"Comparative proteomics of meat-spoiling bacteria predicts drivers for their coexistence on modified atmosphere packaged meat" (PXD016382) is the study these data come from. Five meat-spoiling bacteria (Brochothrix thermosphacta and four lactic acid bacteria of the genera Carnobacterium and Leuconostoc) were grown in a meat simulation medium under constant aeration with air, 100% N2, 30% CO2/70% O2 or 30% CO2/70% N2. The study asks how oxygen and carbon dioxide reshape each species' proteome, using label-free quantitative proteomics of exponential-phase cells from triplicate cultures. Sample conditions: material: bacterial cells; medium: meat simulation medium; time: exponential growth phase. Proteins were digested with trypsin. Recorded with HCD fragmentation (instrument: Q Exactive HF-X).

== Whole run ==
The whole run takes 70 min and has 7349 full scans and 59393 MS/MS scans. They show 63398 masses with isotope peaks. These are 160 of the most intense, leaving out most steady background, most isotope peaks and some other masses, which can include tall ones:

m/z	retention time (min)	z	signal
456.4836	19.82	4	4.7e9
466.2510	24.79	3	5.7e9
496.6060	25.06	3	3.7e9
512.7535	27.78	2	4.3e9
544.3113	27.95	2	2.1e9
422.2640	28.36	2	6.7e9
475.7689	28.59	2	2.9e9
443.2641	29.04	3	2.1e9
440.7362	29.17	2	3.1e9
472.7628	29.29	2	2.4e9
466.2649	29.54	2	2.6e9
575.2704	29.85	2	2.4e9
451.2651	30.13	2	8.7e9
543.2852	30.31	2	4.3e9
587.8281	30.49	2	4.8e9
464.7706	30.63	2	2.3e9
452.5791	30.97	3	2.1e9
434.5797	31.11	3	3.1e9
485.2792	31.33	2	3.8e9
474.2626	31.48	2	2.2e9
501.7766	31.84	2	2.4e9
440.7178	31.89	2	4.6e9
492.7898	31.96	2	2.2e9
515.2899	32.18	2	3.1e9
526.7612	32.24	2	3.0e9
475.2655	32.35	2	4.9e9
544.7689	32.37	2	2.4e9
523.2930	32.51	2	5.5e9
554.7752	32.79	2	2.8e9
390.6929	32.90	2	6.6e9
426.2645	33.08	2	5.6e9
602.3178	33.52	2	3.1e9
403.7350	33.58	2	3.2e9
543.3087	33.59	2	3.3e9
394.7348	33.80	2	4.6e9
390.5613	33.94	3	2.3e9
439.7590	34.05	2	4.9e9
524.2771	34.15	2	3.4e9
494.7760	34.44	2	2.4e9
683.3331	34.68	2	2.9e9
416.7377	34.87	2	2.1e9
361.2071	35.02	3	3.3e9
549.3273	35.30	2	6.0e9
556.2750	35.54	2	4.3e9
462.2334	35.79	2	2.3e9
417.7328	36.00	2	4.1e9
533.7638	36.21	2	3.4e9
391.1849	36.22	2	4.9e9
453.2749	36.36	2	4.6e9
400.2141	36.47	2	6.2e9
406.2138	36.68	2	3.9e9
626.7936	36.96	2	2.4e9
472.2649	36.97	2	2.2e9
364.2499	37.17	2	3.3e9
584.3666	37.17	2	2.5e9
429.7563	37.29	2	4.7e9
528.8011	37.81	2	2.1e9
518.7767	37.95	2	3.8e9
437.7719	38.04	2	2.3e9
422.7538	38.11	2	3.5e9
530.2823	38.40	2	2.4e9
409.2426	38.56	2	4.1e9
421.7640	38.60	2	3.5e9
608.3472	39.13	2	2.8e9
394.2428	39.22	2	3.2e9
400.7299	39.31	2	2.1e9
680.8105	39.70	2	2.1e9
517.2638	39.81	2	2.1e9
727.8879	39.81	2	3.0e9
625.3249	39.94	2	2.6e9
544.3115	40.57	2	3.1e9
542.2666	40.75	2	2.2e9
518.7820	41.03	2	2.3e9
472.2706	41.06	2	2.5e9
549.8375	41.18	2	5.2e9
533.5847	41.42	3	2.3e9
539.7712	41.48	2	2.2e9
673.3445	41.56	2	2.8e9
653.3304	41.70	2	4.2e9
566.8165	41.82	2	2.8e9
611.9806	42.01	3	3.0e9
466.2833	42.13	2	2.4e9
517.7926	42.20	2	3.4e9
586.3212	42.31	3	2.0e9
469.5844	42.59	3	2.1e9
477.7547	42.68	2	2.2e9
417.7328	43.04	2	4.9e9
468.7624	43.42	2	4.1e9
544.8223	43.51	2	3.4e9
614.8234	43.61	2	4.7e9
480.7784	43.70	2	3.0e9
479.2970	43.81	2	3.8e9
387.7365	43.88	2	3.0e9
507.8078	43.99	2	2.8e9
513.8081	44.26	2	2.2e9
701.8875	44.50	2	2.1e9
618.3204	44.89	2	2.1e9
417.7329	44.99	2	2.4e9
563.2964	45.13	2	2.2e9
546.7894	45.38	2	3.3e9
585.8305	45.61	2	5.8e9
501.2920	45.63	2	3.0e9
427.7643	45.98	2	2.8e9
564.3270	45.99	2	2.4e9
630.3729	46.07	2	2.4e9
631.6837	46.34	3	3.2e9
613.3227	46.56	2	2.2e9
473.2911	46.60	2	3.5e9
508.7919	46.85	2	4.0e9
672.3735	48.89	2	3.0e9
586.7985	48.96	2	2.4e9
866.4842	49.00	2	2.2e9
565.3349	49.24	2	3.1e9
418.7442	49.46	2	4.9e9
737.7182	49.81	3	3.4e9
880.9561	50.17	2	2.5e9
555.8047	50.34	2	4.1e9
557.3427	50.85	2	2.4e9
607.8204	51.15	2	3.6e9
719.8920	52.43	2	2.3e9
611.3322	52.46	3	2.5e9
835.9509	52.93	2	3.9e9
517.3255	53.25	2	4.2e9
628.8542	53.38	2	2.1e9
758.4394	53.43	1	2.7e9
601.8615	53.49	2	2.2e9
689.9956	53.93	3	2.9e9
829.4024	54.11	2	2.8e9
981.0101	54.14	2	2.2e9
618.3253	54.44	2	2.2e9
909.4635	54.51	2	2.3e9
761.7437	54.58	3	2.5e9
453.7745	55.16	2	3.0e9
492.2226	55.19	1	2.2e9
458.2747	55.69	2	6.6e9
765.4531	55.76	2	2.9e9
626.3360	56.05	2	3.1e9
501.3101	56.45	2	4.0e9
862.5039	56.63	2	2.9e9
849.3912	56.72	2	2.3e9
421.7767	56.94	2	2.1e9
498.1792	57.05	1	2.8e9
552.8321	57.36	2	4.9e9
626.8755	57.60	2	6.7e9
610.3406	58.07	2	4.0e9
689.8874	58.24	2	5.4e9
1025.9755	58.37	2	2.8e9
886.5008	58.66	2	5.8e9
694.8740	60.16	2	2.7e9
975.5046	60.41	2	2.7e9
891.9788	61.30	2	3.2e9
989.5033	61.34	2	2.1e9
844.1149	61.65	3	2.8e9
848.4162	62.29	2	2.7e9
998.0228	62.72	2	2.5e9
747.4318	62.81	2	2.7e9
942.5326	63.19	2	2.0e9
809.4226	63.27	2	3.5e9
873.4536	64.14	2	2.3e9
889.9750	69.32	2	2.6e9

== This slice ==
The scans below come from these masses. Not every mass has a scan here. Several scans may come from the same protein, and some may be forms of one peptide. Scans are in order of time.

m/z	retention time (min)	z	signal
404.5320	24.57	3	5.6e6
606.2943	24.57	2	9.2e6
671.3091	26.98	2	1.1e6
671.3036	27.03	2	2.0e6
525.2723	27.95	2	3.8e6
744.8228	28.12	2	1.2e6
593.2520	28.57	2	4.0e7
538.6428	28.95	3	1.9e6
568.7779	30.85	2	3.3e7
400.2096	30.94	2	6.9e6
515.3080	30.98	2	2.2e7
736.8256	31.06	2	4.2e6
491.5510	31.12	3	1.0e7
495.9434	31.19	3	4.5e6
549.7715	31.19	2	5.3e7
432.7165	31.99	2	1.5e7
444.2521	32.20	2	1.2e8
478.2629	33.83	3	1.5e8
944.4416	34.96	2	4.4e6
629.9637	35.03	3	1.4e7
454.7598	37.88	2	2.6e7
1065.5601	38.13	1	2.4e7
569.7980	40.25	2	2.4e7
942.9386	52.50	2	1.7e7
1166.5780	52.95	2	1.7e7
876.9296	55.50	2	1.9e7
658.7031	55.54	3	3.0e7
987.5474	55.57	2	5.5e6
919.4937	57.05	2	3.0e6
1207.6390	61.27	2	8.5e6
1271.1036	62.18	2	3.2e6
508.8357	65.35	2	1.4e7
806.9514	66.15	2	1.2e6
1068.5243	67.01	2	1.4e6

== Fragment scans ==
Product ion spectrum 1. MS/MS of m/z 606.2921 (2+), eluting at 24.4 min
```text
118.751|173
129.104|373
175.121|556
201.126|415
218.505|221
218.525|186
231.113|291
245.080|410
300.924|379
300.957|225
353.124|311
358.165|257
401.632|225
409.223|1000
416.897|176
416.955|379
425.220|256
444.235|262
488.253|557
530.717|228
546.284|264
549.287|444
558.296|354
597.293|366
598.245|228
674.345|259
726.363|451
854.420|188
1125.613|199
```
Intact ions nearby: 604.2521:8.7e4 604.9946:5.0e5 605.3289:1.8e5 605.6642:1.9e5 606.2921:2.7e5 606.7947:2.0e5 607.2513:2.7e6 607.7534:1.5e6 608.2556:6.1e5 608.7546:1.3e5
Fragment ions: y1 = 175.12 | b2 = 245.08 | b3 = 358.17 | y4 = 488.25 | prec-18^2+ = 597.29 | y6 = 726.36 | y7 = 854.42
Top hit: DELQHTPSER (confidence 99%)
Source protein: TetR/AcrR family transcriptional regulator (KIJ12_04675, A0A9Q3SXK2)

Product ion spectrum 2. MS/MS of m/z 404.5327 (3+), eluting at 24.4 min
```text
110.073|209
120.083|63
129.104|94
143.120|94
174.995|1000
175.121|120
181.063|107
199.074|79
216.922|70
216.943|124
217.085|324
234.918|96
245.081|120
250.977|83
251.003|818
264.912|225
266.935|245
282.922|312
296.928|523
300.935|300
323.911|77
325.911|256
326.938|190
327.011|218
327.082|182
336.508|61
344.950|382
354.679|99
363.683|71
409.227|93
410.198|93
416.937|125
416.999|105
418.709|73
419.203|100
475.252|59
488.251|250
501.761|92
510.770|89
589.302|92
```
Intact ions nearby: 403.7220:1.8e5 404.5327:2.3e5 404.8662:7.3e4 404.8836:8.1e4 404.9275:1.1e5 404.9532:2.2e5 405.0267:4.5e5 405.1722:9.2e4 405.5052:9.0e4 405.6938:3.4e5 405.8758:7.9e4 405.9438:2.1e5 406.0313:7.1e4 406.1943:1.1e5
Same neutral mass as scan 1, in a different charge state and at about the same time. Recurring here: that scan's b2, y1 and y4.
Fragment ions: imm. H = 110.07 | y1 = 175.12 | a2 = 217.09 | b2 = 245.08 | y6-18^2+ = 354.68 | y6^2+ = 363.68 | y7-18^2+ = 418.71 | y7-17^2+ = 419.20 | y8-18^2+ = 475.25 | y4 = 488.25 | y5 = 589.30
Top hit: DELQHTPSER (confidence 98%)
Source protein: TetR/AcrR family transcriptional regulator (KIJ12_04675, A0A9Q3SXK2)

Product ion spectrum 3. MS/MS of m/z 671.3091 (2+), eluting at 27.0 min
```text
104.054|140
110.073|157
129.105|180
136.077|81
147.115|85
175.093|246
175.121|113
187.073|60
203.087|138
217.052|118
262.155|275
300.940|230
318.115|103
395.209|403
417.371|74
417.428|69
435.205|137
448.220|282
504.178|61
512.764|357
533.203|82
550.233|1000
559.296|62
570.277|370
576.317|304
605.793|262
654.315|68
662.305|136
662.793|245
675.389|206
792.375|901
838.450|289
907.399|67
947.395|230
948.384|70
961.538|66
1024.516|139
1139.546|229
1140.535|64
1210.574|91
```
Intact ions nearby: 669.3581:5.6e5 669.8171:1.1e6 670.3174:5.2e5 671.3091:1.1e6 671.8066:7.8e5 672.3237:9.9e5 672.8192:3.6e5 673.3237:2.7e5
Fragment ions: imm. Y = 136.08 | y1 = 175.12 | y3 = 395.21 | b3 = 435.21 | b4-17 = 533.20 | b4 = 550.23 | prec-18^2+ = 662.31 | prec-17^2+ = 662.79 | y7 = 792.38 | y8 = 907.40 | b8 = 947.40
Top hit: RYDDPQGDYGR (confidence 50%)
Source protein: Cell envelope-associated transcriptional attenuator LytR-CpsA-Psr, subfamily F2 (As in PMID19099556) (C122C_0761, A0ABM9V2Y3), if the peptide is right

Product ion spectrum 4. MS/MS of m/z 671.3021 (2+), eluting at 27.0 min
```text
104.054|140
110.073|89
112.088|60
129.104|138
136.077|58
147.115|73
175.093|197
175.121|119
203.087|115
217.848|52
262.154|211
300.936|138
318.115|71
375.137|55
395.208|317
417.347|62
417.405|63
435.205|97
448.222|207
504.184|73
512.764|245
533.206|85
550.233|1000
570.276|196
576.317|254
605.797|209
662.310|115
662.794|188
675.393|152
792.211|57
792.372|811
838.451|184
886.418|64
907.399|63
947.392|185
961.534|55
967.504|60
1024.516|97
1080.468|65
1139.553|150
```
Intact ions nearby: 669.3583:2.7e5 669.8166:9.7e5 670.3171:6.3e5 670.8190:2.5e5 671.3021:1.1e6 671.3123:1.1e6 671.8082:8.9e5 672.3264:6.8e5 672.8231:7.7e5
Fragment ions: imm. R-17 = 112.09 | imm. Y = 136.08 | y1 = 175.12 | y3 = 395.21 | b3 = 435.21 | b4-17 = 533.21 | b4 = 550.23 | prec-17^2+ = 662.79 | y7 = 792.37 | y8 = 907.40 | b8 = 947.39
Top hit: RYDDPQGDYGR (confidence 75%)
Source protein: Cell envelope-associated transcriptional attenuator LytR-CpsA-Psr, subfamily F2 (As in PMID19099556) (C122C_0761, A0ABM9V2Y3), if the peptide is right

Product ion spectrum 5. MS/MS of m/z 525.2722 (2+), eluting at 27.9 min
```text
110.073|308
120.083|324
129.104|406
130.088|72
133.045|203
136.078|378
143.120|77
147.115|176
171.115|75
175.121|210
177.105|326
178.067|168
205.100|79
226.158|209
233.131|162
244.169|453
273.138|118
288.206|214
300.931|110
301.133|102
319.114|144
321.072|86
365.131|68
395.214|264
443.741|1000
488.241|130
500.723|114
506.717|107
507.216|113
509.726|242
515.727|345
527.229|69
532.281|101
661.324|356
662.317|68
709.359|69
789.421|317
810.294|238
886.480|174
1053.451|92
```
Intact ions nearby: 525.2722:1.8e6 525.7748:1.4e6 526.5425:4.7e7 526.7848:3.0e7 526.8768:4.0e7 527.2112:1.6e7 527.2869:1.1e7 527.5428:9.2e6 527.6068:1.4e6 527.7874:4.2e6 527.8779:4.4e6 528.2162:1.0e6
Fragment ions: imm. Y = 136.08 | y1 = 175.12 | a2 = 233.13 | y2 = 288.21 | y6^2+ = 395.21 | y7^2+ = 443.74 | y4 = 532.28 | y5 = 661.32 | y6 = 789.42 | y7 = 886.48
Top hit: YPKEDEIR (confidence 99%)
Source protein: Tetratricopeptide repeat protein (KIJ12_07775, A0A9Q3SZN8)

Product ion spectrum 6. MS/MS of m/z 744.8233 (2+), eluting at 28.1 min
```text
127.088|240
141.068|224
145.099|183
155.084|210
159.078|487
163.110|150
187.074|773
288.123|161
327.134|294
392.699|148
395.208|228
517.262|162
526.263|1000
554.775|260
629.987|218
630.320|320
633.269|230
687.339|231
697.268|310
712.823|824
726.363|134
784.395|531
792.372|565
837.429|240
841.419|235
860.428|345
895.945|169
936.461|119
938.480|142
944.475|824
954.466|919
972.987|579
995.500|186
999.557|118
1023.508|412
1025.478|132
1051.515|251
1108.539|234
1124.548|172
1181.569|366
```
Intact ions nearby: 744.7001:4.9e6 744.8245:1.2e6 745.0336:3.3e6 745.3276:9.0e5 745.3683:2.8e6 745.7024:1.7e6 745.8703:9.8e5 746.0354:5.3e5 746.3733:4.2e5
Fragment ions: y3 = 395.21 | b5 = 697.27 | y7 = 792.37
Top hit: M[Oxidation]RYDDPQGDYGR (confidence 60%)
Source protein: Cell envelope-associated transcriptional attenuator LytR-CpsA-Psr, subfamily F2 (As in PMID19099556) (C122C_0761, A0ABM9V2Y3), if the peptide is right

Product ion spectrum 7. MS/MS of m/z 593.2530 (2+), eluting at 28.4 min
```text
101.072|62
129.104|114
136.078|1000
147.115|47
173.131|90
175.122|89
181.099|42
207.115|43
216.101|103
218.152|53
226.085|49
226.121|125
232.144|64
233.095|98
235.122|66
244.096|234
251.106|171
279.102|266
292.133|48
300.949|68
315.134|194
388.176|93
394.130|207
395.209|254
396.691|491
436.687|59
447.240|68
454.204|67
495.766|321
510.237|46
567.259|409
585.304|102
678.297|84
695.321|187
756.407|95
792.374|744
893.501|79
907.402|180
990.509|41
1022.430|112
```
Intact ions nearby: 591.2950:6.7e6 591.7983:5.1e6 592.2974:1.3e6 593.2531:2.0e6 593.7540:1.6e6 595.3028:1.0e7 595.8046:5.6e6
Fragment ions: imm. Q = 101.07 | imm. Y = 136.08 | y1 = 175.12 | int PQ = 226.12 | y2 = 232.14 | a2 = 251.11 | b2 = 279.10 | y7-17^2+ = 388.18 | b3 = 394.13 | y3 = 395.21 | y7^2+ = 396.69 | y8^2+ = 454.20 | y4 = 510.24 | y5 = 567.26 | y6-17 = 678.30 | y6 = 695.32 | y7 = 792.37 | y8 = 907.40 | y9 = 1022.43
Top hit: YDDPQGDYGR (confidence 99%)
Source protein: Cell envelope-associated transcriptional attenuator LytR-CpsA-Psr, subfamily F2 (As in PMID19099556) (C122C_0761, A0ABM9V2Y3)

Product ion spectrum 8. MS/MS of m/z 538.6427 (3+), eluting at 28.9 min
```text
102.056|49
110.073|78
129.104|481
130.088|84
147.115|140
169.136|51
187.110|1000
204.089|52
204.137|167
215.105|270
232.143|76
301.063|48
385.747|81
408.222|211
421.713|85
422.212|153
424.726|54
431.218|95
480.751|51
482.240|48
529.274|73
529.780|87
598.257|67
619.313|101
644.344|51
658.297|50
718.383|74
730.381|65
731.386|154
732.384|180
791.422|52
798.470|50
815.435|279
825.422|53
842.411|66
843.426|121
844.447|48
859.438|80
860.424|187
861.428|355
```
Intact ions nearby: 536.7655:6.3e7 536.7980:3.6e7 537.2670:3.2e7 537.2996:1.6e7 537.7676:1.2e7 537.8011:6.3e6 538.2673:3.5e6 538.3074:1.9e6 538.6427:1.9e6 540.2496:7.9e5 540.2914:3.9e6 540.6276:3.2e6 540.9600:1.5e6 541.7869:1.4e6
Fragment ions: imm. E = 102.06 | y1-18 = 129.10 | y1-17 = 130.09 | y1 = 147.12 | y7^2+ = 408.22 | y5 = 619.31 | y6 = 718.38 | y7 = 815.44
Top hit: KIADKEIPVENTQK picked at isotope +1 (confidence 90%)
Source protein: Nucleoid-associated protein (C122C_1546, A0A9Q3SWY7)

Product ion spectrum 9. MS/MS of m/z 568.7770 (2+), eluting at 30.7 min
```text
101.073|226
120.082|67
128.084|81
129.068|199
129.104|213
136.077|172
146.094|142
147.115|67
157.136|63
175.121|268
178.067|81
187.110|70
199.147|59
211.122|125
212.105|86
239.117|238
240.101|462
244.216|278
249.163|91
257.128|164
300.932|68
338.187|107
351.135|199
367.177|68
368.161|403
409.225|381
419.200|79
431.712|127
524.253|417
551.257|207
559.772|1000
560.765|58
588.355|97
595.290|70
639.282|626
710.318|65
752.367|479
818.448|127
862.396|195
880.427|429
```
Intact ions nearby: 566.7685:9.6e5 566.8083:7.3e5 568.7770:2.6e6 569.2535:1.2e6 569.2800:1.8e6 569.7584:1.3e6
Fragment ions: a1 = 101.07 | imm. Y = 136.08 | y1 = 175.12 | b2-18 = 239.12 | b2-17 = 240.10 | b2 = 257.13 | y2 = 338.19 | b3-18 = 367.18 | b3-17 = 368.16 | y3 = 409.23 | y7-18^2+ = 431.71 | y4 = 524.25 | prec-18^2+ = 559.77 | b5-18 = 595.29 | y5 = 639.28 | b6-18 = 710.32 | y6 = 752.37 | y7 = 880.43
Top hit: QQQLDDAYR (confidence 99%)
Source protein: Tetratricopeptide repeat protein (KIJ12_07775, A0A9Q3SZN8)

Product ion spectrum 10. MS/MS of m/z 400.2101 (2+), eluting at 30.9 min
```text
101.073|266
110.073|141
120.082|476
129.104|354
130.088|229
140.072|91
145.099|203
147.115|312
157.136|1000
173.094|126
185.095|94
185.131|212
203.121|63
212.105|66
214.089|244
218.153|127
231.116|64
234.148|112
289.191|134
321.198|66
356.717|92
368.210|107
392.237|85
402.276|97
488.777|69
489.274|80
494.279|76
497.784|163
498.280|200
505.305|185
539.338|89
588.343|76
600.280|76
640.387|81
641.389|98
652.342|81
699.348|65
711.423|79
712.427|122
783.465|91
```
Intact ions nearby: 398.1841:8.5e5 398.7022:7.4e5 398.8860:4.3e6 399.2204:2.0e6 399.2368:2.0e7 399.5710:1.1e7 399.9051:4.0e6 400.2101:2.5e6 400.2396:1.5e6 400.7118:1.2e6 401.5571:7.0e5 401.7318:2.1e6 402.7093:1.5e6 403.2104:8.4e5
Fragment ions: imm. F = 120.08 | y1-18 = 129.10 | y1-17 = 130.09 | y1 = 147.12 | y2 = 234.15 | y5 = 505.31 | y6 = 652.34
Top hit: FM[Oxidation]ASISK (confidence 99%)
Source protein: Cell envelope-associated transcriptional attenuator LytR-CpsA-Psr, subfamily F2 (As in PMID19099556) (C122C_0761, A0ABM9V2Y3)

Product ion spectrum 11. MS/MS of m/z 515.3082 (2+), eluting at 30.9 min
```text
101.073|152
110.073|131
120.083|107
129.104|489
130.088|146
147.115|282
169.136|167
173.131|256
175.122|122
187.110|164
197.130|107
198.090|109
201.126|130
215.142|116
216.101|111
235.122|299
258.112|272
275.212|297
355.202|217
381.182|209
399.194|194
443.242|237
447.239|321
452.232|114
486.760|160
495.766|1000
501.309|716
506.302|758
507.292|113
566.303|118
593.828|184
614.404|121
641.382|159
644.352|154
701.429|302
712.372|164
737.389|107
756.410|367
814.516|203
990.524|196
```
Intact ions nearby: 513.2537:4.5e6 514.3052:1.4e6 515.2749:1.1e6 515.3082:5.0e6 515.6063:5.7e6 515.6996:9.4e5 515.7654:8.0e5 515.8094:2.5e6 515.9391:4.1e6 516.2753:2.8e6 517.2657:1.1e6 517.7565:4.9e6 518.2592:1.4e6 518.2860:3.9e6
Fragment ions: a1 = 101.07 | y1-18 = 129.10 | y1-17 = 130.09 | y1 = 147.12 | b2-18 = 198.09 | b2 = 216.10 | y2 = 275.21 | int PEK = 355.20 | b4-17 = 399.19 | y4 = 501.31 | prec-18^2+ = 506.30 | y6 = 701.43 | b7-18 = 737.39 | y7 = 814.52
Top hit: QSLSLPEKK (confidence 99%)
Source protein: Cell envelope-associated transcriptional attenuator LytR-CpsA-Psr, subfamily F2 (As in PMID19099556) (C122C_0761, A0ABM9V2Y3)

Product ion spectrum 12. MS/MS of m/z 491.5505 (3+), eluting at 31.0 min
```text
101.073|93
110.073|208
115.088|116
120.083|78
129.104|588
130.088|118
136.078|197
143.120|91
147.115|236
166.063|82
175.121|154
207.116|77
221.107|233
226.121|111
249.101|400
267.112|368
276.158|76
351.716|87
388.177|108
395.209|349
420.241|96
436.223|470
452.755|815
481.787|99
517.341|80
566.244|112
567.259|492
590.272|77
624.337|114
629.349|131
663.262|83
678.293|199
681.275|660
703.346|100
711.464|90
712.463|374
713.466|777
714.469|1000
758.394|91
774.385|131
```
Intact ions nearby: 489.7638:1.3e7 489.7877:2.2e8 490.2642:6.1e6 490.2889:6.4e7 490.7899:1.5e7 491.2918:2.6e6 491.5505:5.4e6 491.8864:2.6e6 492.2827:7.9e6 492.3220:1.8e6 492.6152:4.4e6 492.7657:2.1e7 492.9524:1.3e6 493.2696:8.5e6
Relative to scan 7, this peptide measures about 287.14 Da heavier. The peaks in common include that scan's y1, y3 and y5. Shifted by that mass: scan 7's b2 to 566.24 (b4 here), b3 to 681.28 (b5 here).
Fragment ions: imm. Q = 101.07 | imm. Y = 136.08 | y1 = 175.12 | y7-17^2+ = 388.18 | y3 = 395.21 | b4 = 566.24 | y5 = 567.26 | b5-18 = 663.26 | y6-17 = 678.29 | b5 = 681.28
Top hit: MRYDDPQGDYGR (confidence 90%)
Source protein: Cell envelope-associated transcriptional attenuator LytR-CpsA-Psr, subfamily F2 (As in PMID19099556) (C122C_0761, A0ABM9V2Y3)

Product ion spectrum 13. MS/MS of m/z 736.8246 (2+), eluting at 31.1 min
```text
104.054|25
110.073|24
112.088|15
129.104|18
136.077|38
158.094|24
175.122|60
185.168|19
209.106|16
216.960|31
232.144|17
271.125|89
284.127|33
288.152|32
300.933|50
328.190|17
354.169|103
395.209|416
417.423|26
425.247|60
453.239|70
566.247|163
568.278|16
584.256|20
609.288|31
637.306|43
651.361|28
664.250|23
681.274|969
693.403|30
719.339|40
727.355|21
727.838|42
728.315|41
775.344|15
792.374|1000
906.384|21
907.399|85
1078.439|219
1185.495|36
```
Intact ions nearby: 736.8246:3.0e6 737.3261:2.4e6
Same neutral mass as scan 12, in a different charge state and at about the same time. Shared peaks include that scan's b4, b5, y1 and y3.
Fragment ions: imm. M = 104.05 | imm. R-17 = 112.09 | imm. Y = 136.08 | y1-17 = 158.09 | y1 = 175.12 | y2 = 232.14 | b2-17 = 271.13 | b2 = 288.15 | y3 = 395.21 | b4 = 566.25 | b5-17 = 664.25 | b5 = 681.27 | prec-17^2+ = 728.32 | y7-17 = 775.34 | y7 = 792.37 | b7 = 906.38 | y8 = 907.40 | b9 = 1078.44 | y10 = 1185.50
Top hit: MRYDDPQGDYGR (confidence 99%)
Source protein: Cell envelope-associated transcriptional attenuator LytR-CpsA-Psr, subfamily F2 (As in PMID19099556) (C122C_0761, A0ABM9V2Y3)

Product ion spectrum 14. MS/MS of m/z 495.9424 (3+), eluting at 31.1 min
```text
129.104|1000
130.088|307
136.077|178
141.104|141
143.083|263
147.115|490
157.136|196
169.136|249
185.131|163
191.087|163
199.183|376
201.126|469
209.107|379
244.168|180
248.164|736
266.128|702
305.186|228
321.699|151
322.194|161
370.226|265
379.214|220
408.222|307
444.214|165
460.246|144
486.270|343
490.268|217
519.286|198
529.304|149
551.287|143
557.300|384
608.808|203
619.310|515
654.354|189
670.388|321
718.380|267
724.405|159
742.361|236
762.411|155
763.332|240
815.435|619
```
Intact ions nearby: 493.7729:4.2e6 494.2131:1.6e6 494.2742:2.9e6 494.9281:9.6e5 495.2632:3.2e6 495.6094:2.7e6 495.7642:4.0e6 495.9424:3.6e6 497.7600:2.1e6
Fragment ions: y1-18 = 129.10 | y1-17 = 130.09 | y1 = 147.12 | a2 = 157.14 | b2 = 185.13 | y7^2+ = 408.22 | int ADKE = 444.21 | y4 = 490.27 | a5 = 529.30 | b5 = 557.30 | y5 = 619.31 | b6 = 670.39 | y6 = 718.38 | y7 = 815.44
Top hit: IADKEIPVENTQK picked at isotope +1 (confidence 98%)
Source protein: Nucleoid-associated protein (C122C_1546, A0A9Q3SWY7)

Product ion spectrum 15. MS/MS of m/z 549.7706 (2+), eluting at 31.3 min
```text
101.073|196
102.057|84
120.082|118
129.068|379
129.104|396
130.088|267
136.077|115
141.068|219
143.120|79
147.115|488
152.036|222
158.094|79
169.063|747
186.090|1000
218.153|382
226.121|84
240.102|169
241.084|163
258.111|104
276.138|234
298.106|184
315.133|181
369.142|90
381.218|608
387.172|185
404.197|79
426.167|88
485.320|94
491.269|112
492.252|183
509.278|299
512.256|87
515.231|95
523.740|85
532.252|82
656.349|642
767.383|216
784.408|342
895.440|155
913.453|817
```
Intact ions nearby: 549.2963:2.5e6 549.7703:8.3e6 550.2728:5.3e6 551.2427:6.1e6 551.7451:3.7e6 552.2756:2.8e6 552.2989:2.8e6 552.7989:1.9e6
Fragment ions: imm. Q = 101.07 | imm. E = 102.06 | imm. F = 120.08 | y1-18 = 129.10 | y1-17 = 130.09 | imm. Y = 136.08 | y1 = 147.12 | a2 = 158.09 | b2-17 = 169.06 | b2 = 186.09 | y2 = 218.15 | int QE-18 = 240.10 | int QE = 258.11 | int QF = 276.14 | b3-17 = 298.11 | b3 = 315.13 | y3 = 381.22 | int QFQ = 404.20 | b4-17 = 426.17 | y4-18 = 491.27 | y4-17 = 492.25 | y4 = 509.28 | y8-18^2+ = 512.26 | y5 = 656.35 | y6-17 = 767.38 | y6 = 784.41 | y7-18 = 895.44 | y7 = 913.45
Top hit: GQEQFQYAK (confidence 99%)
Source protein: Cell envelope-associated transcriptional attenuator LytR-CpsA-Psr, subfamily F2 (As in PMID19099556) (C122C_0761, A0ABM9V2Y3)

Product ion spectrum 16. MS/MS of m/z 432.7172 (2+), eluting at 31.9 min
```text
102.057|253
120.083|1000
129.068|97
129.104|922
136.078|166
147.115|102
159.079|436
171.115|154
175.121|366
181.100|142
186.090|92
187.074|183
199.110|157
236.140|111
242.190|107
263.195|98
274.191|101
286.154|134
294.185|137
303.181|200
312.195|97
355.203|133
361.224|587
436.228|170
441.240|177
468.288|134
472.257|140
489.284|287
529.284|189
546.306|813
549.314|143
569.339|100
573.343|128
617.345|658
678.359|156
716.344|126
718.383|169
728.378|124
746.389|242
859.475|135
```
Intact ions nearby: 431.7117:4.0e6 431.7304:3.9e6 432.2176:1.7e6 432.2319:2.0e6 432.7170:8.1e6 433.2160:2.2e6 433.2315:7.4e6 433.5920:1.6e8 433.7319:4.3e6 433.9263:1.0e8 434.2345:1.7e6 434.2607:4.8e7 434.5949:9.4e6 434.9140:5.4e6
Fragment ions: imm. E = 102.06 | y1-18 = 129.10 | y1 = 147.12 | a2 = 159.08 | b2 = 187.07 | y4 = 436.23 | y5 = 549.31 | y6 = 678.36
Top hit: DAEISAMK (confidence 90%)
Source protein: Tetratricopeptide repeat protein (KIJ12_07775, A0A9Q3SZN8)
Likely interfering peptide: IKPTLEAGQSVR (3+), giving y1 = 175.12 | b2 = 242.19 | y2 = 274.19 | y3 = 361.22 | y4 = 489.28 | y5 = 546.31 | y6 = 617.35 | y7 = 746.39 | y8 = 859.48

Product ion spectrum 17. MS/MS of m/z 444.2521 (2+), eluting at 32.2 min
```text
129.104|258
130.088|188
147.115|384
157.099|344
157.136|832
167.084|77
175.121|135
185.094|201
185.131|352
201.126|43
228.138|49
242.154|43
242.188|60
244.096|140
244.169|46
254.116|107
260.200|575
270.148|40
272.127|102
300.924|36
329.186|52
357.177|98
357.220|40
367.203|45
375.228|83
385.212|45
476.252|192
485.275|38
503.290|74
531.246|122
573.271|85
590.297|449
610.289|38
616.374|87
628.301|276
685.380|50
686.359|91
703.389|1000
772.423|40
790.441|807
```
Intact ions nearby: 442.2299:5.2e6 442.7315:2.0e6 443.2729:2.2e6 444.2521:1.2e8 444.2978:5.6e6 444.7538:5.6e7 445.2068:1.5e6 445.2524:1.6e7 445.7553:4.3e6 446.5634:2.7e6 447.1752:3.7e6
Fragment ions: y1-18 = 129.10 | y1-17 = 130.09 | y1 = 147.12 | a2 = 157.10 | b2-18 = 167.08 | b2 = 185.09 | int SL = 201.13 | int LQ = 242.15 | y2-18 = 242.19 | int QD = 244.10 | b3-18 = 254.12 | y2 = 260.20 | b3 = 272.13 | int SLQ = 329.19 | y3-18 = 357.22 | b4-18 = 367.20 | y3 = 375.23 | b4 = 385.21 | y4-18 = 485.28 | y4 = 503.29 | b6-18 = 610.29 | y5 = 616.37 | b6 = 628.30 | y7-18 = 772.42 | y7 = 790.44
Top hit: PSSLQDIK (confidence 99%)
Source protein: Veg family protein (C122C_1375, A0A9Q3XSN3)

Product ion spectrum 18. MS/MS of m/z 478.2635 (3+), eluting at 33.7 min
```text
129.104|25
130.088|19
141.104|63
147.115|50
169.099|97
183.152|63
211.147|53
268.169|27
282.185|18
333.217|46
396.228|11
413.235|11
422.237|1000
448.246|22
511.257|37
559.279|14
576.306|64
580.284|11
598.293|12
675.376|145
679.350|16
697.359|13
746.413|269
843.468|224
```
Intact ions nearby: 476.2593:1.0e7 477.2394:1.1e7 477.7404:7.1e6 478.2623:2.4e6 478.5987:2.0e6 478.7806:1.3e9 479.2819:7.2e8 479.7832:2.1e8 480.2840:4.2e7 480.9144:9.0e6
Fragment ions: no assignments
Top hit: not identified

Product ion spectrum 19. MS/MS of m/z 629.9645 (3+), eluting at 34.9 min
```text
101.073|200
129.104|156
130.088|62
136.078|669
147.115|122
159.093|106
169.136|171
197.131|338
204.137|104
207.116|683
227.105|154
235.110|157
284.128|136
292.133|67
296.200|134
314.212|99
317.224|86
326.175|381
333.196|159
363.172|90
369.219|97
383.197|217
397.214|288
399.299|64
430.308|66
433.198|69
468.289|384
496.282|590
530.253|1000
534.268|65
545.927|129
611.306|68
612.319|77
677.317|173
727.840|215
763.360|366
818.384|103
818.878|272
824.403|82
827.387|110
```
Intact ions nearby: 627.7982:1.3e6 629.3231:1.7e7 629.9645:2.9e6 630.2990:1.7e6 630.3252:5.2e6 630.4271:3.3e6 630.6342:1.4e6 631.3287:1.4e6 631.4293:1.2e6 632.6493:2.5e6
Fragment ions: imm. Q = 101.07 | y1-18 = 129.10 | y1-17 = 130.09 | imm. Y = 136.08 | y1 = 147.12 | imm. W = 159.09 | a2 = 207.12 | b2 = 235.11 | int YQ = 292.13 | y2 = 333.20 | b3 = 363.17 | y8^2+ = 534.27 | y11^2+ = 677.32 | y12^2+ = 727.84 | y13^2+ = 763.36 | y14-18^2+ = 818.38 | y14-17^2+ = 818.88 | y6 = 824.40 | y14^2+ = 827.39
Top hit: AYQATGNDDKAQEYWK (confidence 99%)
Source protein: Tetratricopeptide repeat protein (KIJ12_07775, A0A9Q3SZN8)

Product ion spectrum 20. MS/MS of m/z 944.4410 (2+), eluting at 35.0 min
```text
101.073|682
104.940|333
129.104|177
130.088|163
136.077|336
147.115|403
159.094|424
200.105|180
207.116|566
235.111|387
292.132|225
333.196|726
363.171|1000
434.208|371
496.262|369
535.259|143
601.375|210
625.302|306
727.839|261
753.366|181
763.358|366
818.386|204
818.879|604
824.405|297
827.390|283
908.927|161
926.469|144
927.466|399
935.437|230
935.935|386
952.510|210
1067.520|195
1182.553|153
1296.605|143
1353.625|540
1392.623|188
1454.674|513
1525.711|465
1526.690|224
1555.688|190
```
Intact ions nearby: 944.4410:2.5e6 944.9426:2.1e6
The same neutral mass as scan 19, in a different charge state and at about the same time. Recurring here: that scan's b2, b3, y1, y2, y6, y12^2+, y13^2+ and y14^2+.
Fragment ions: imm. Q = 101.07 | y1-18 = 129.10 | y1-17 = 130.09 | imm. Y = 136.08 | y1 = 147.12 | imm. W = 159.09 | int QA = 200.11 | a2 = 207.12 | b2 = 235.11 | int YQ = 292.13 | y2 = 333.20 | b3 = 363.17 | b4 = 434.21 | y3 = 496.26 | b5 = 535.26 | y4 = 625.30 | y12^2+ = 727.84 | y5 = 753.37 | y13^2+ = 763.36 | y14-18^2+ = 818.39 | y14-17^2+ = 818.88 | y6 = 824.41 | y14^2+ = 827.39 | y15^2+ = 908.93 | prec-18^2+ = 935.44 | prec-17^2+ = 935.94 | y7 = 952.51 | y8 = 1067.52 | y9 = 1182.55 | y10 = 1296.61 | y11 = 1353.63 | b13 = 1392.62 | y12 = 1454.67 | y13 = 1525.71 | b14 = 1555.69
Top hit: AYQATGNDDKAQEYWK (confidence 99%)
Source protein: Tetratricopeptide repeat protein (KIJ12_07775, A0A9Q3SZN8)

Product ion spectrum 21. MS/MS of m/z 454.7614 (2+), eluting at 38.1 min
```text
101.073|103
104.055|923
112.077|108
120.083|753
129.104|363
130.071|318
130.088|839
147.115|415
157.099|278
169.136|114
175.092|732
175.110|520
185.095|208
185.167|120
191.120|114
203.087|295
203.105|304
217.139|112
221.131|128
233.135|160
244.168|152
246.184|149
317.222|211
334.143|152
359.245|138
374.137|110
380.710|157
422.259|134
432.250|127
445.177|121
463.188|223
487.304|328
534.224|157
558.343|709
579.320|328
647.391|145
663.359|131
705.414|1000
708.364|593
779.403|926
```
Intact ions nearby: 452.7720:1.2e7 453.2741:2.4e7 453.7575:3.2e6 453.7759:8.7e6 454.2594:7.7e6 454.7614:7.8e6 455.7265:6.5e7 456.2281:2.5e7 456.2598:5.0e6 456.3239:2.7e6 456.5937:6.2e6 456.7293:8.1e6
Fragment ions: imm. Q = 101.07 | imm. F = 120.08 | a2 = 175.11 | b2-18 = 185.10 | b2 = 203.11 | y3 = 359.25 | y4 = 487.30 | y5 = 558.34 | y6 = 705.41
Top hit: TTFAQIAR picked at isotope +1 (confidence 98%)
Source protein: TetR/AcrR family transcriptional regulator (KIJ12_04675, A0A9Q3SXK2)

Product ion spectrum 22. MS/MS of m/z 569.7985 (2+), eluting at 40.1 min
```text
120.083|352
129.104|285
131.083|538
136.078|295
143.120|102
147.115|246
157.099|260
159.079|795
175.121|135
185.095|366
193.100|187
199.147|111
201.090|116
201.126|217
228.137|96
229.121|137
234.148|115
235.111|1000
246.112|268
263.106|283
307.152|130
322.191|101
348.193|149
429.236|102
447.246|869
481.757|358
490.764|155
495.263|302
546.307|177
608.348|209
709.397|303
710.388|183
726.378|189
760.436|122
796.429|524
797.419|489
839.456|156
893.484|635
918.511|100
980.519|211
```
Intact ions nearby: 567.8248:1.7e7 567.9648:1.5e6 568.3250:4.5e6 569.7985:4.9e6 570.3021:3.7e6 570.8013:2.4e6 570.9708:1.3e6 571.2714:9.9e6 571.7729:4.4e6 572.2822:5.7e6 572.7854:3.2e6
Fragment ions: imm. F = 120.08 | y1-18 = 129.10 | a2 = 131.08 | y1 = 147.12 | int SP-28 = 157.10 | b2 = 159.08 | int SP = 185.10 | y2 = 234.15 | b3 = 246.11 | y3 = 348.19 | y8^2+ = 447.25 | y9-18^2+ = 481.76 | y9^2+ = 490.76 | y4 = 495.26 | y5 = 608.35 | y6 = 709.40 | y7 = 796.43 | y8 = 893.48 | y9 = 980.52
Top hit: SASPSTLFNSK (confidence 99%)
Source protein: Cell envelope-associated transcriptional attenuator LytR-CpsA-Psr, subfamily F2 (As in PMID19099556) (C122C_0761, A0ABM9V2Y3)

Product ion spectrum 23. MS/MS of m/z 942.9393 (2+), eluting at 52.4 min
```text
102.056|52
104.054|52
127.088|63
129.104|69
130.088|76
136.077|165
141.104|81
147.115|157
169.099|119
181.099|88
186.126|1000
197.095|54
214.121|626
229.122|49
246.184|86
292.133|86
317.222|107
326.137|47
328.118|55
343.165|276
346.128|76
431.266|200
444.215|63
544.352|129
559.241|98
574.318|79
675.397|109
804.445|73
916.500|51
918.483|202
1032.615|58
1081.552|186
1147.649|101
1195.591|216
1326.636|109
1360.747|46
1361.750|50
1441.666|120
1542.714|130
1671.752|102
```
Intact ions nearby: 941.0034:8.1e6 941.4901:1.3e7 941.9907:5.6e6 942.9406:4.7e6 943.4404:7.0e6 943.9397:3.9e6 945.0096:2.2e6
Fragment ions: imm. E = 102.06 | imm. M = 104.05 | y1-18 = 129.10 | y1-17 = 130.09 | imm. Y = 136.08 | y1 = 147.12 | a2 = 186.13 | b2-17 = 197.10 | b2 = 214.12 | int VE = 229.12 | y2 = 246.18 | y3 = 317.22 | b3-17 = 326.14 | int ETD-18 = 328.12 | b3 = 343.17 | int ETD = 346.13 | y4 = 431.27 | b4 = 444.22 | y5 = 544.35 | b5 = 559.24 | y6 = 675.40 | y7 = 804.45 | y8 = 918.48 | y9 = 1081.55 | y10 = 1195.59 | y11 = 1326.64 | y12 = 1441.67 | y13 = 1542.71 | y14 = 1671.75
Top hit: NVETDMNYNEMLNAVK (confidence 99%)
Source protein: Cell envelope-associated transcriptional attenuator LytR-CpsA-Psr, subfamily F2 (As in PMID19099556) (C122C_0761, A0ABM9V2Y3)

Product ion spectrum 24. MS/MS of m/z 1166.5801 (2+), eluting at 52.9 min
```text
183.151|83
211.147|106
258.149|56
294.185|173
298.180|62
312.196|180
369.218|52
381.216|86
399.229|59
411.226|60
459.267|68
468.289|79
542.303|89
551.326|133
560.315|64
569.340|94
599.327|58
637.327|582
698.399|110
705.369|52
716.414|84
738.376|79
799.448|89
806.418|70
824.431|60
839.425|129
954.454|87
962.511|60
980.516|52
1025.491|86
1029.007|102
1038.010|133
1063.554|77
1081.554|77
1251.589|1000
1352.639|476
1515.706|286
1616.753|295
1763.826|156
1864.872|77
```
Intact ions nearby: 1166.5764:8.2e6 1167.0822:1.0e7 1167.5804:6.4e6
Fragment ions: int PL-28 = 183.15 | int PL = 211.15 | b3 = 258.15 | int PLT-18 = 294.19 | int SPL = 298.18 | int PLT = 312.20 | int ASPL = 369.22 | int SPLT = 399.23 | y3 = 411.23 | int PLTF = 459.27 | b5 = 468.29 | b6-18 = 551.33 | int PLTFT = 560.32 | b6 = 569.34 | y5 = 637.33 | b7-18 = 698.40 | b7 = 716.41 | y6 = 738.38 | b8-18 = 799.45 | y7 = 839.43 | y8 = 954.45 | b9-18 = 962.51 | b9 = 980.52 | y9 = 1025.49 | y18-18^2+ = 1029.01 | y18^2+ = 1038.01 | b10-18 = 1063.55 | y11 = 1251.59 | y12 = 1352.64 | y13 = 1515.71 | y14 = 1616.75 | y15 = 1763.83 | y16 = 1864.87
Top hit: VASPLTFTYTPEADTTPETYK (confidence 99%)
Source protein: Cell envelope-associated transcriptional attenuator LytR-CpsA-Psr, subfamily F2 (As in PMID19099556) (C122C_0761, A0ABM9V2Y3)

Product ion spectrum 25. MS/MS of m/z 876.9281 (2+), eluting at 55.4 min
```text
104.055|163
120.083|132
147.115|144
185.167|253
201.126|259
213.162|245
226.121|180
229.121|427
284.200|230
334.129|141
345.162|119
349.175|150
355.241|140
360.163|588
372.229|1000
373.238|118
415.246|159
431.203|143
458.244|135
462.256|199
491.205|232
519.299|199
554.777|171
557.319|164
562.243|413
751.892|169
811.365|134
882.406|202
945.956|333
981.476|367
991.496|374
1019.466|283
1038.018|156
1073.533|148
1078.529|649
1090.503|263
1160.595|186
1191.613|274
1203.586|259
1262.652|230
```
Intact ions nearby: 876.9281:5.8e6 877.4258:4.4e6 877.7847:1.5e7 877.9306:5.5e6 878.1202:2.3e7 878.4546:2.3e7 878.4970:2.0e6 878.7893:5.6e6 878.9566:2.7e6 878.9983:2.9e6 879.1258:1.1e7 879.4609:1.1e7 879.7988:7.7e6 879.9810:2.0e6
Fragment ions: imm. M = 104.06 | imm. F = 120.08 | y1 = 147.12 | a2 = 201.13 | int PQ = 226.12 | b2 = 229.12 | int MMA = 334.13 | b3 = 360.16 | y3 = 372.23 | b4 = 491.21 | y4 = 519.30 | b5 = 562.24 | y9 = 991.50 | b10 = 1019.47 | y10 = 1078.53 | y11 = 1191.61 | y12 = 1262.65
Top hit: DIMMAISGAENTFPQK (confidence 99%)
Source protein: Cell envelope-associated transcriptional attenuator LytR-CpsA-Psr, subfamily F2 (As in PMID19099556) (C122C_0761, A0ABM9V2Y3)
Likely interfering peptide: IVAAMALAGSENSLVLAHAAYDETGR (3+), giving b2 = 213.16 | b3 = 284.20 | b4 = 355.24 | b6 = 557.32 | y7 = 811.37 | y8 = 882.41 | y10 = 1090.50 | y11 = 1203.59

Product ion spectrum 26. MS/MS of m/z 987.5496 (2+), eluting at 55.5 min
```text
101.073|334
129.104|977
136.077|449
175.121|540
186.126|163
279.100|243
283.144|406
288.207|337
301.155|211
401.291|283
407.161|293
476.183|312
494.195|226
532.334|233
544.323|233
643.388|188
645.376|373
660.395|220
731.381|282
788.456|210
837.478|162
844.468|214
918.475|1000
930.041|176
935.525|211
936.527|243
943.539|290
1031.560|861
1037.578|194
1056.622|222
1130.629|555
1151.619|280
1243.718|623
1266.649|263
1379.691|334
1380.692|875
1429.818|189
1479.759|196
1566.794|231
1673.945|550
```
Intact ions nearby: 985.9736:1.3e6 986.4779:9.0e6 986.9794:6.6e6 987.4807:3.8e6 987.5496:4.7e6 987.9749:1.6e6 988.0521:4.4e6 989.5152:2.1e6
Fragment ions: imm. Q = 101.07 | y1 = 175.12 | int GK = 186.13 | b3-18 = 283.14 | b3 = 301.16 | y5 = 544.32 | int PFSVLV = 643.39 | y6 = 645.38 | b7 = 731.38 | y16^2+ = 837.48 | b8 = 844.47 | y9 = 918.48 | y18^2+ = 930.04 | b9 = 943.54 | y10 = 1031.56 | b10 = 1056.62 | y11 = 1130.63 | y12 = 1243.72 | y14 = 1429.82 | y16 = 1673.95
Top hit: DGKPFSVLVLGTDTGALQR (confidence 99%)
Source protein: Cell envelope-associated transcriptional attenuator LytR-CpsA-Psr, subfamily F2 (As in PMID19099556) (C122C_0761, A0ABM9V2Y3)

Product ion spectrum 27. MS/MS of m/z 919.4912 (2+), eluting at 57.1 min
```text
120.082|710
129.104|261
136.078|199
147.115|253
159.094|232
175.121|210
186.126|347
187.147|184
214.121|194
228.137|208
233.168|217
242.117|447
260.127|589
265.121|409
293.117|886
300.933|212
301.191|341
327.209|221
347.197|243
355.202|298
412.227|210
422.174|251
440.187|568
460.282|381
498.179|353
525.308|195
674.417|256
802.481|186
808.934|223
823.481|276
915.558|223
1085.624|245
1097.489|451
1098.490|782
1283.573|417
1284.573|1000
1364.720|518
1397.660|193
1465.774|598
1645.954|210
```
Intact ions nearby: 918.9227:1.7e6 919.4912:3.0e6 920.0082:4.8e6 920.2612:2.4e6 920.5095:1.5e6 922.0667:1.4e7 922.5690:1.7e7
Fragment ions: y1-18 = 129.10 | imm. Y = 136.08 | y1 = 147.12 | b3-18 = 242.12 | b3 = 260.13 | y3 = 347.20 | b4-18 = 355.20 | y4 = 460.28 | y6 = 674.42 | y7 = 802.48 | y8 = 915.56 | y12 = 1364.72 | y13 = 1465.77
Top hit: TGTITGNDYLQTILAEK (confidence 99%)
Source protein: Nucleoid-associated protein (C122C_1546, A0A9Q3SWY7)

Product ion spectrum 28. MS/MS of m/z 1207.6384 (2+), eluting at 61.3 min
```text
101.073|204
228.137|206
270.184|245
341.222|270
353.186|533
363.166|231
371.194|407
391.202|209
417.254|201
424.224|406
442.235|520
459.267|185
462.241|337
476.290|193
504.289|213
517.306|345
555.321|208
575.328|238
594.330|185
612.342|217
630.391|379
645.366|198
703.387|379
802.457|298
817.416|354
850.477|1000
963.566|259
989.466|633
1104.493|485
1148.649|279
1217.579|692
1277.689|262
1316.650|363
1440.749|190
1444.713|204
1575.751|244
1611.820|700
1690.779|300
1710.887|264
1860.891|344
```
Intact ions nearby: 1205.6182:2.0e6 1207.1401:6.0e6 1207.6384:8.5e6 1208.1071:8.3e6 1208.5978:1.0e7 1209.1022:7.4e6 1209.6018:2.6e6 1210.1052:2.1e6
Fragment ions: imm. Q = 101.07 | int GVA = 228.14 | b3 = 270.18 | b4 = 341.22 | int GVAY = 391.20 | int YAQV = 462.24 | a5 = 476.29 | b5 = 504.29 | y4 = 517.31 | b6 = 575.33 | y5 = 630.39 | b7 = 703.39 | b8 = 802.46 | y7 = 850.48 | y8 = 963.57 | y10 = 1148.65 | y11 = 1277.69 | y12 = 1440.75 | y14 = 1611.82 | y15 = 1710.89
Top hit: IGVAYAQVGNYENAIGYLEQIK picked at isotope +1 (confidence 99%)
Source protein: Tetratricopeptide repeat protein (KIJ12_07775, A0A9Q3SZN8)

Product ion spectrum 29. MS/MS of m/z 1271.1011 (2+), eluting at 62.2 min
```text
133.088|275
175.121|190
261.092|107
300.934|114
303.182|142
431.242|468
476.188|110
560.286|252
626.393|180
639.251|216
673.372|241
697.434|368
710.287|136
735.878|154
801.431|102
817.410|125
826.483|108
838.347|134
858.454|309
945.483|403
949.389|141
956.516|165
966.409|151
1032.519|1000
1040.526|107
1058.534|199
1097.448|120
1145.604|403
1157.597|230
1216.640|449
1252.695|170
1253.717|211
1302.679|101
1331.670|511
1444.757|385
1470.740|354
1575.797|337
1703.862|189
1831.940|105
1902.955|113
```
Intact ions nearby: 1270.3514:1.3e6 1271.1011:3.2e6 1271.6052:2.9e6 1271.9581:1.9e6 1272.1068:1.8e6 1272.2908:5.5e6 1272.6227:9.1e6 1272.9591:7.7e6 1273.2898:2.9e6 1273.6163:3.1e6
Fragment ions: y1 = 175.12 | b2 = 261.09 | y2 = 303.18 | y4 = 431.24 | b4 = 476.19 | y5 = 560.29 | b5 = 639.25 | y6 = 673.37 | b6 = 710.29 | y7 = 801.43 | b7 = 838.35 | y8 = 858.45 | y9 = 945.48 | b8-17 = 949.39 | b8 = 966.41 | y10 = 1032.52 | b9 = 1097.45 | y11 = 1145.60 | y12 = 1216.64 | y13 = 1331.67 | y14 = 1444.76 | y15 = 1575.80 | y16 = 1703.86 | y18 = 1902.96
Top hit: METNYAQQMLDALSSGQLEGAQR (confidence 99%)
Source protein: Tetratricopeptide repeat protein (KIJ12_07775, A0A9Q3SZN8)

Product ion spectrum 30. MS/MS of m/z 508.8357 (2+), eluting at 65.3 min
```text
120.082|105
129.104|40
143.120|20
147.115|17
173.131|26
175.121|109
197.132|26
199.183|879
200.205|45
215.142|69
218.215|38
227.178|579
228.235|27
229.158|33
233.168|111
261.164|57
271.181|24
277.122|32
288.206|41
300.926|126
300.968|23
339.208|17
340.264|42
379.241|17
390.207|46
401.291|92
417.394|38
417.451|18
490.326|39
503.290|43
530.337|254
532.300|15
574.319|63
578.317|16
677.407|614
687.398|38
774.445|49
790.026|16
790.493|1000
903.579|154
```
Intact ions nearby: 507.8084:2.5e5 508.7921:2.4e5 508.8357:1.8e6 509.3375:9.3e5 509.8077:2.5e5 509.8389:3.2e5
Fragment ions: imm. F = 120.08 | y1 = 175.12 | a2 = 199.18 | b2 = 227.18 | int LF-28 = 233.17 | int LF = 261.16 | y2-17 = 271.18 | int FE = 277.12 | y2 = 288.21 | y5^2+ = 339.21 | b3 = 340.26 | int LFE = 390.21 | y3 = 401.29 | int LLFE = 503.29 | y4 = 530.34 | y5 = 677.41 | y6 = 790.49 | y7 = 903.58
Top hit: LLLFEILR (confidence 98%)
Source protein: TetR/AcrR family transcriptional regulator (KIJ12_04675, A0A9Q3SXK2)

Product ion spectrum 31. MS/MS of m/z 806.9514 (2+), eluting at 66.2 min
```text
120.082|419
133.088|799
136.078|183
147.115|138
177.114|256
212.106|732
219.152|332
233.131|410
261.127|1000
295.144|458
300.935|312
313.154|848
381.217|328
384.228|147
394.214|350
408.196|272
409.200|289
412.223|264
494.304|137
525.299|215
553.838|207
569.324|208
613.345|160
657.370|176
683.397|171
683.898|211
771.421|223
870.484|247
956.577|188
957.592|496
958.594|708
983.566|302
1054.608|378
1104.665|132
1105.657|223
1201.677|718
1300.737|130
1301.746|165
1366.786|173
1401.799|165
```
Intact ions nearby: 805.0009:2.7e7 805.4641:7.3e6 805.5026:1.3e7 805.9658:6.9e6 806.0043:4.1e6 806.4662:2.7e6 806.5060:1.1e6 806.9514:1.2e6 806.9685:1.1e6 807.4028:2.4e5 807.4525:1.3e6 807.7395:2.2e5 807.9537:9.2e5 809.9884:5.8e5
Fragment ions: no assignments
Top hit: none found

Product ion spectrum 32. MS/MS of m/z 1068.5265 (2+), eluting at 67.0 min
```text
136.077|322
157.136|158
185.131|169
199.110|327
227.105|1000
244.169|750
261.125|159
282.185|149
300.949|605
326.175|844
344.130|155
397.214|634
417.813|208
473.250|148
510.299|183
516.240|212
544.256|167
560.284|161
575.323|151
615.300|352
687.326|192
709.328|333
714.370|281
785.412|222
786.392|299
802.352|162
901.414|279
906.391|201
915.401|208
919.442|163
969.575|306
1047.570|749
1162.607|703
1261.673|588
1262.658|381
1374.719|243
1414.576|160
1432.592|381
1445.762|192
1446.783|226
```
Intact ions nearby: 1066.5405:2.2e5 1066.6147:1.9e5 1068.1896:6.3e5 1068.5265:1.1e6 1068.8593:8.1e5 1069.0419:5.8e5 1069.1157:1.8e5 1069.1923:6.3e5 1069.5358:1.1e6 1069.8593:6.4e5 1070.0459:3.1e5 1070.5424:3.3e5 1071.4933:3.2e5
Fragment ions: no assignments
Top hit: unknown

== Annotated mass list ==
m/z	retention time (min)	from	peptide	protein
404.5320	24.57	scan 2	DELQHTPSER	TetR/AcrR family transcriptional regulator (A0A9Q3SXK2)
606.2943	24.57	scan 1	DELQHTPSER	TetR/AcrR family transcriptional regulator (A0A9Q3SXK2)
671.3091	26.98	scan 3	RYDDPQGDYGR (uncertain)	Cell envelope-associated transcriptional attenuator LytR-CpsA-Psr, subfamily F2 (As in PMID19099556) (A0ABM9V2Y3), if the peptide is right
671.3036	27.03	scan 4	RYDDPQGDYGR (uncertain)	Cell envelope-associated transcriptional attenuator LytR-CpsA-Psr, subfamily F2 (As in PMID19099556) (A0ABM9V2Y3), if the peptide is right
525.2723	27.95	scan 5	YPKEDEIR	Tetratricopeptide repeat protein (A0A9Q3SZN8)
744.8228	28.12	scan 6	M[Oxidation]RYDDPQGDYGR (uncertain)	Cell envelope-associated transcriptional attenuator LytR-CpsA-Psr, subfamily F2 (As in PMID19099556) (A0ABM9V2Y3), if the peptide is right
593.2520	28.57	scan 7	YDDPQGDYGR	Cell envelope-associated transcriptional attenuator LytR-CpsA-Psr, subfamily F2 (As in PMID19099556) (A0ABM9V2Y3)
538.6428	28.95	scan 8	KIADKEIPVENTQK picked at isotope +1	Nucleoid-associated protein (A0A9Q3SWY7)
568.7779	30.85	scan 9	QQQLDDAYR	Tetratricopeptide repeat protein (A0A9Q3SZN8)
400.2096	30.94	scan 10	FM[Oxidation]ASISK	Cell envelope-associated transcriptional attenuator LytR-CpsA-Psr, subfamily F2 (As in PMID19099556) (A0ABM9V2Y3)
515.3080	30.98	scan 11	QSLSLPEKK	Cell envelope-associated transcriptional attenuator LytR-CpsA-Psr, subfamily F2 (As in PMID19099556) (A0ABM9V2Y3)
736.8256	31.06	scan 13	MRYDDPQGDYGR	Cell envelope-associated transcriptional attenuator LytR-CpsA-Psr, subfamily F2 (As in PMID19099556) (A0ABM9V2Y3)
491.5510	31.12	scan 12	MRYDDPQGDYGR	Cell envelope-associated transcriptional attenuator LytR-CpsA-Psr, subfamily F2 (As in PMID19099556) (A0ABM9V2Y3)
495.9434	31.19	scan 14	IADKEIPVENTQK picked at isotope +1	Nucleoid-associated protein (A0A9Q3SWY7)
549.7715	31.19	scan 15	GQEQFQYAK	Cell envelope-associated transcriptional attenuator LytR-CpsA-Psr, subfamily F2 (As in PMID19099556) (A0ABM9V2Y3)
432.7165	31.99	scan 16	DAEISAMK	Tetratricopeptide repeat protein (A0A9Q3SZN8)
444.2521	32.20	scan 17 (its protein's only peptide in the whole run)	PSSLQDIK	Veg family protein (A0A9Q3XSN3) (rests on one peptide)
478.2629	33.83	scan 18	unlabelled	-
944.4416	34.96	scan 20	AYQATGNDDKAQEYWK	Tetratricopeptide repeat protein (A0A9Q3SZN8)
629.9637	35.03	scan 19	AYQATGNDDKAQEYWK	Tetratricopeptide repeat protein (A0A9Q3SZN8)
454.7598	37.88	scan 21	TTFAQIAR picked at isotope +1	TetR/AcrR family transcriptional regulator (A0A9Q3SXK2)
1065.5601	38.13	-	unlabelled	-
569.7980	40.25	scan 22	SASPSTLFNSK	Cell envelope-associated transcriptional attenuator LytR-CpsA-Psr, subfamily F2 (As in PMID19099556) (A0ABM9V2Y3)
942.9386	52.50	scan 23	NVETDMNYNEMLNAVK	Cell envelope-associated transcriptional attenuator LytR-CpsA-Psr, subfamily F2 (As in PMID19099556) (A0ABM9V2Y3)
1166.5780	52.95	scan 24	VASPLTFTYTPEADTTPETYK	Cell envelope-associated transcriptional attenuator LytR-CpsA-Psr, subfamily F2 (As in PMID19099556) (A0ABM9V2Y3)
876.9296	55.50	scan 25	DIMMAISGAENTFPQK	Cell envelope-associated transcriptional attenuator LytR-CpsA-Psr, subfamily F2 (As in PMID19099556) (A0ABM9V2Y3)
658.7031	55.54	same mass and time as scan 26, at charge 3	DGKPFSVLVLGTDTGALQR	Cell envelope-associated transcriptional attenuator LytR-CpsA-Psr, subfamily F2 (As in PMID19099556) (A0ABM9V2Y3)
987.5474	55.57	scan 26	DGKPFSVLVLGTDTGALQR	Cell envelope-associated transcriptional attenuator LytR-CpsA-Psr, subfamily F2 (As in PMID19099556) (A0ABM9V2Y3)
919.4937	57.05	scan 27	TGTITGNDYLQTILAEK	Nucleoid-associated protein (A0A9Q3SWY7)
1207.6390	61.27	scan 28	IGVAYAQVGNYENAIGYLEQIK picked at isotope +1	Tetratricopeptide repeat protein (A0A9Q3SZN8)
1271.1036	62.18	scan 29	METNYAQQMLDALSSGQLEGAQR	Tetratricopeptide repeat protein (A0A9Q3SZN8)
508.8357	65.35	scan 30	LLLFEILR	TetR/AcrR family transcriptional regulator (A0A9Q3SXK2)
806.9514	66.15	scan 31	unlabelled	-
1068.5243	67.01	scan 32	unlabelled	-

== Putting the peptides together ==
- Scans 1, 2, 21 and 30: 3 peptides of TetR/AcrR family transcriptional regulator (KIJ12_04675, A0A9Q3SXK2). These scans cover residues 31-38, 144-153 and 156-163 of its 197 residues.
- Scans 5, 9, 16, 19, 20, 28 and 29: 6 peptides of Tetratricopeptide repeat protein (KIJ12_07775, A0A9Q3SZN8). These scans cover residues 1-23, 64-71, 179-200, 253-261, 351-366 and 393-400 of its 421 residues.
- Scans 7, 10, 11, 12, 13, 15, 22, 23, 24, 25 and 26: 10 peptides of Cell envelope-associated transcriptional attenuator LytR-CpsA-Psr, subfamily F2 (As in PMID19099556) (C122C_0761, A0ABM9V2Y3). These scans cover residues 88-106, 135-150, 198-218, 222-230, 252-263, 278-311 and 354-362 of its 394 residues. Scans 3, 4 and 6 may belong here too.
- Scans 8, 14 and 27: 3 peptides of Nucleoid-associated protein (C122C_1546, A0A9Q3SWY7). These scans cover residues 50-66 and 260-273 of its 330 residues.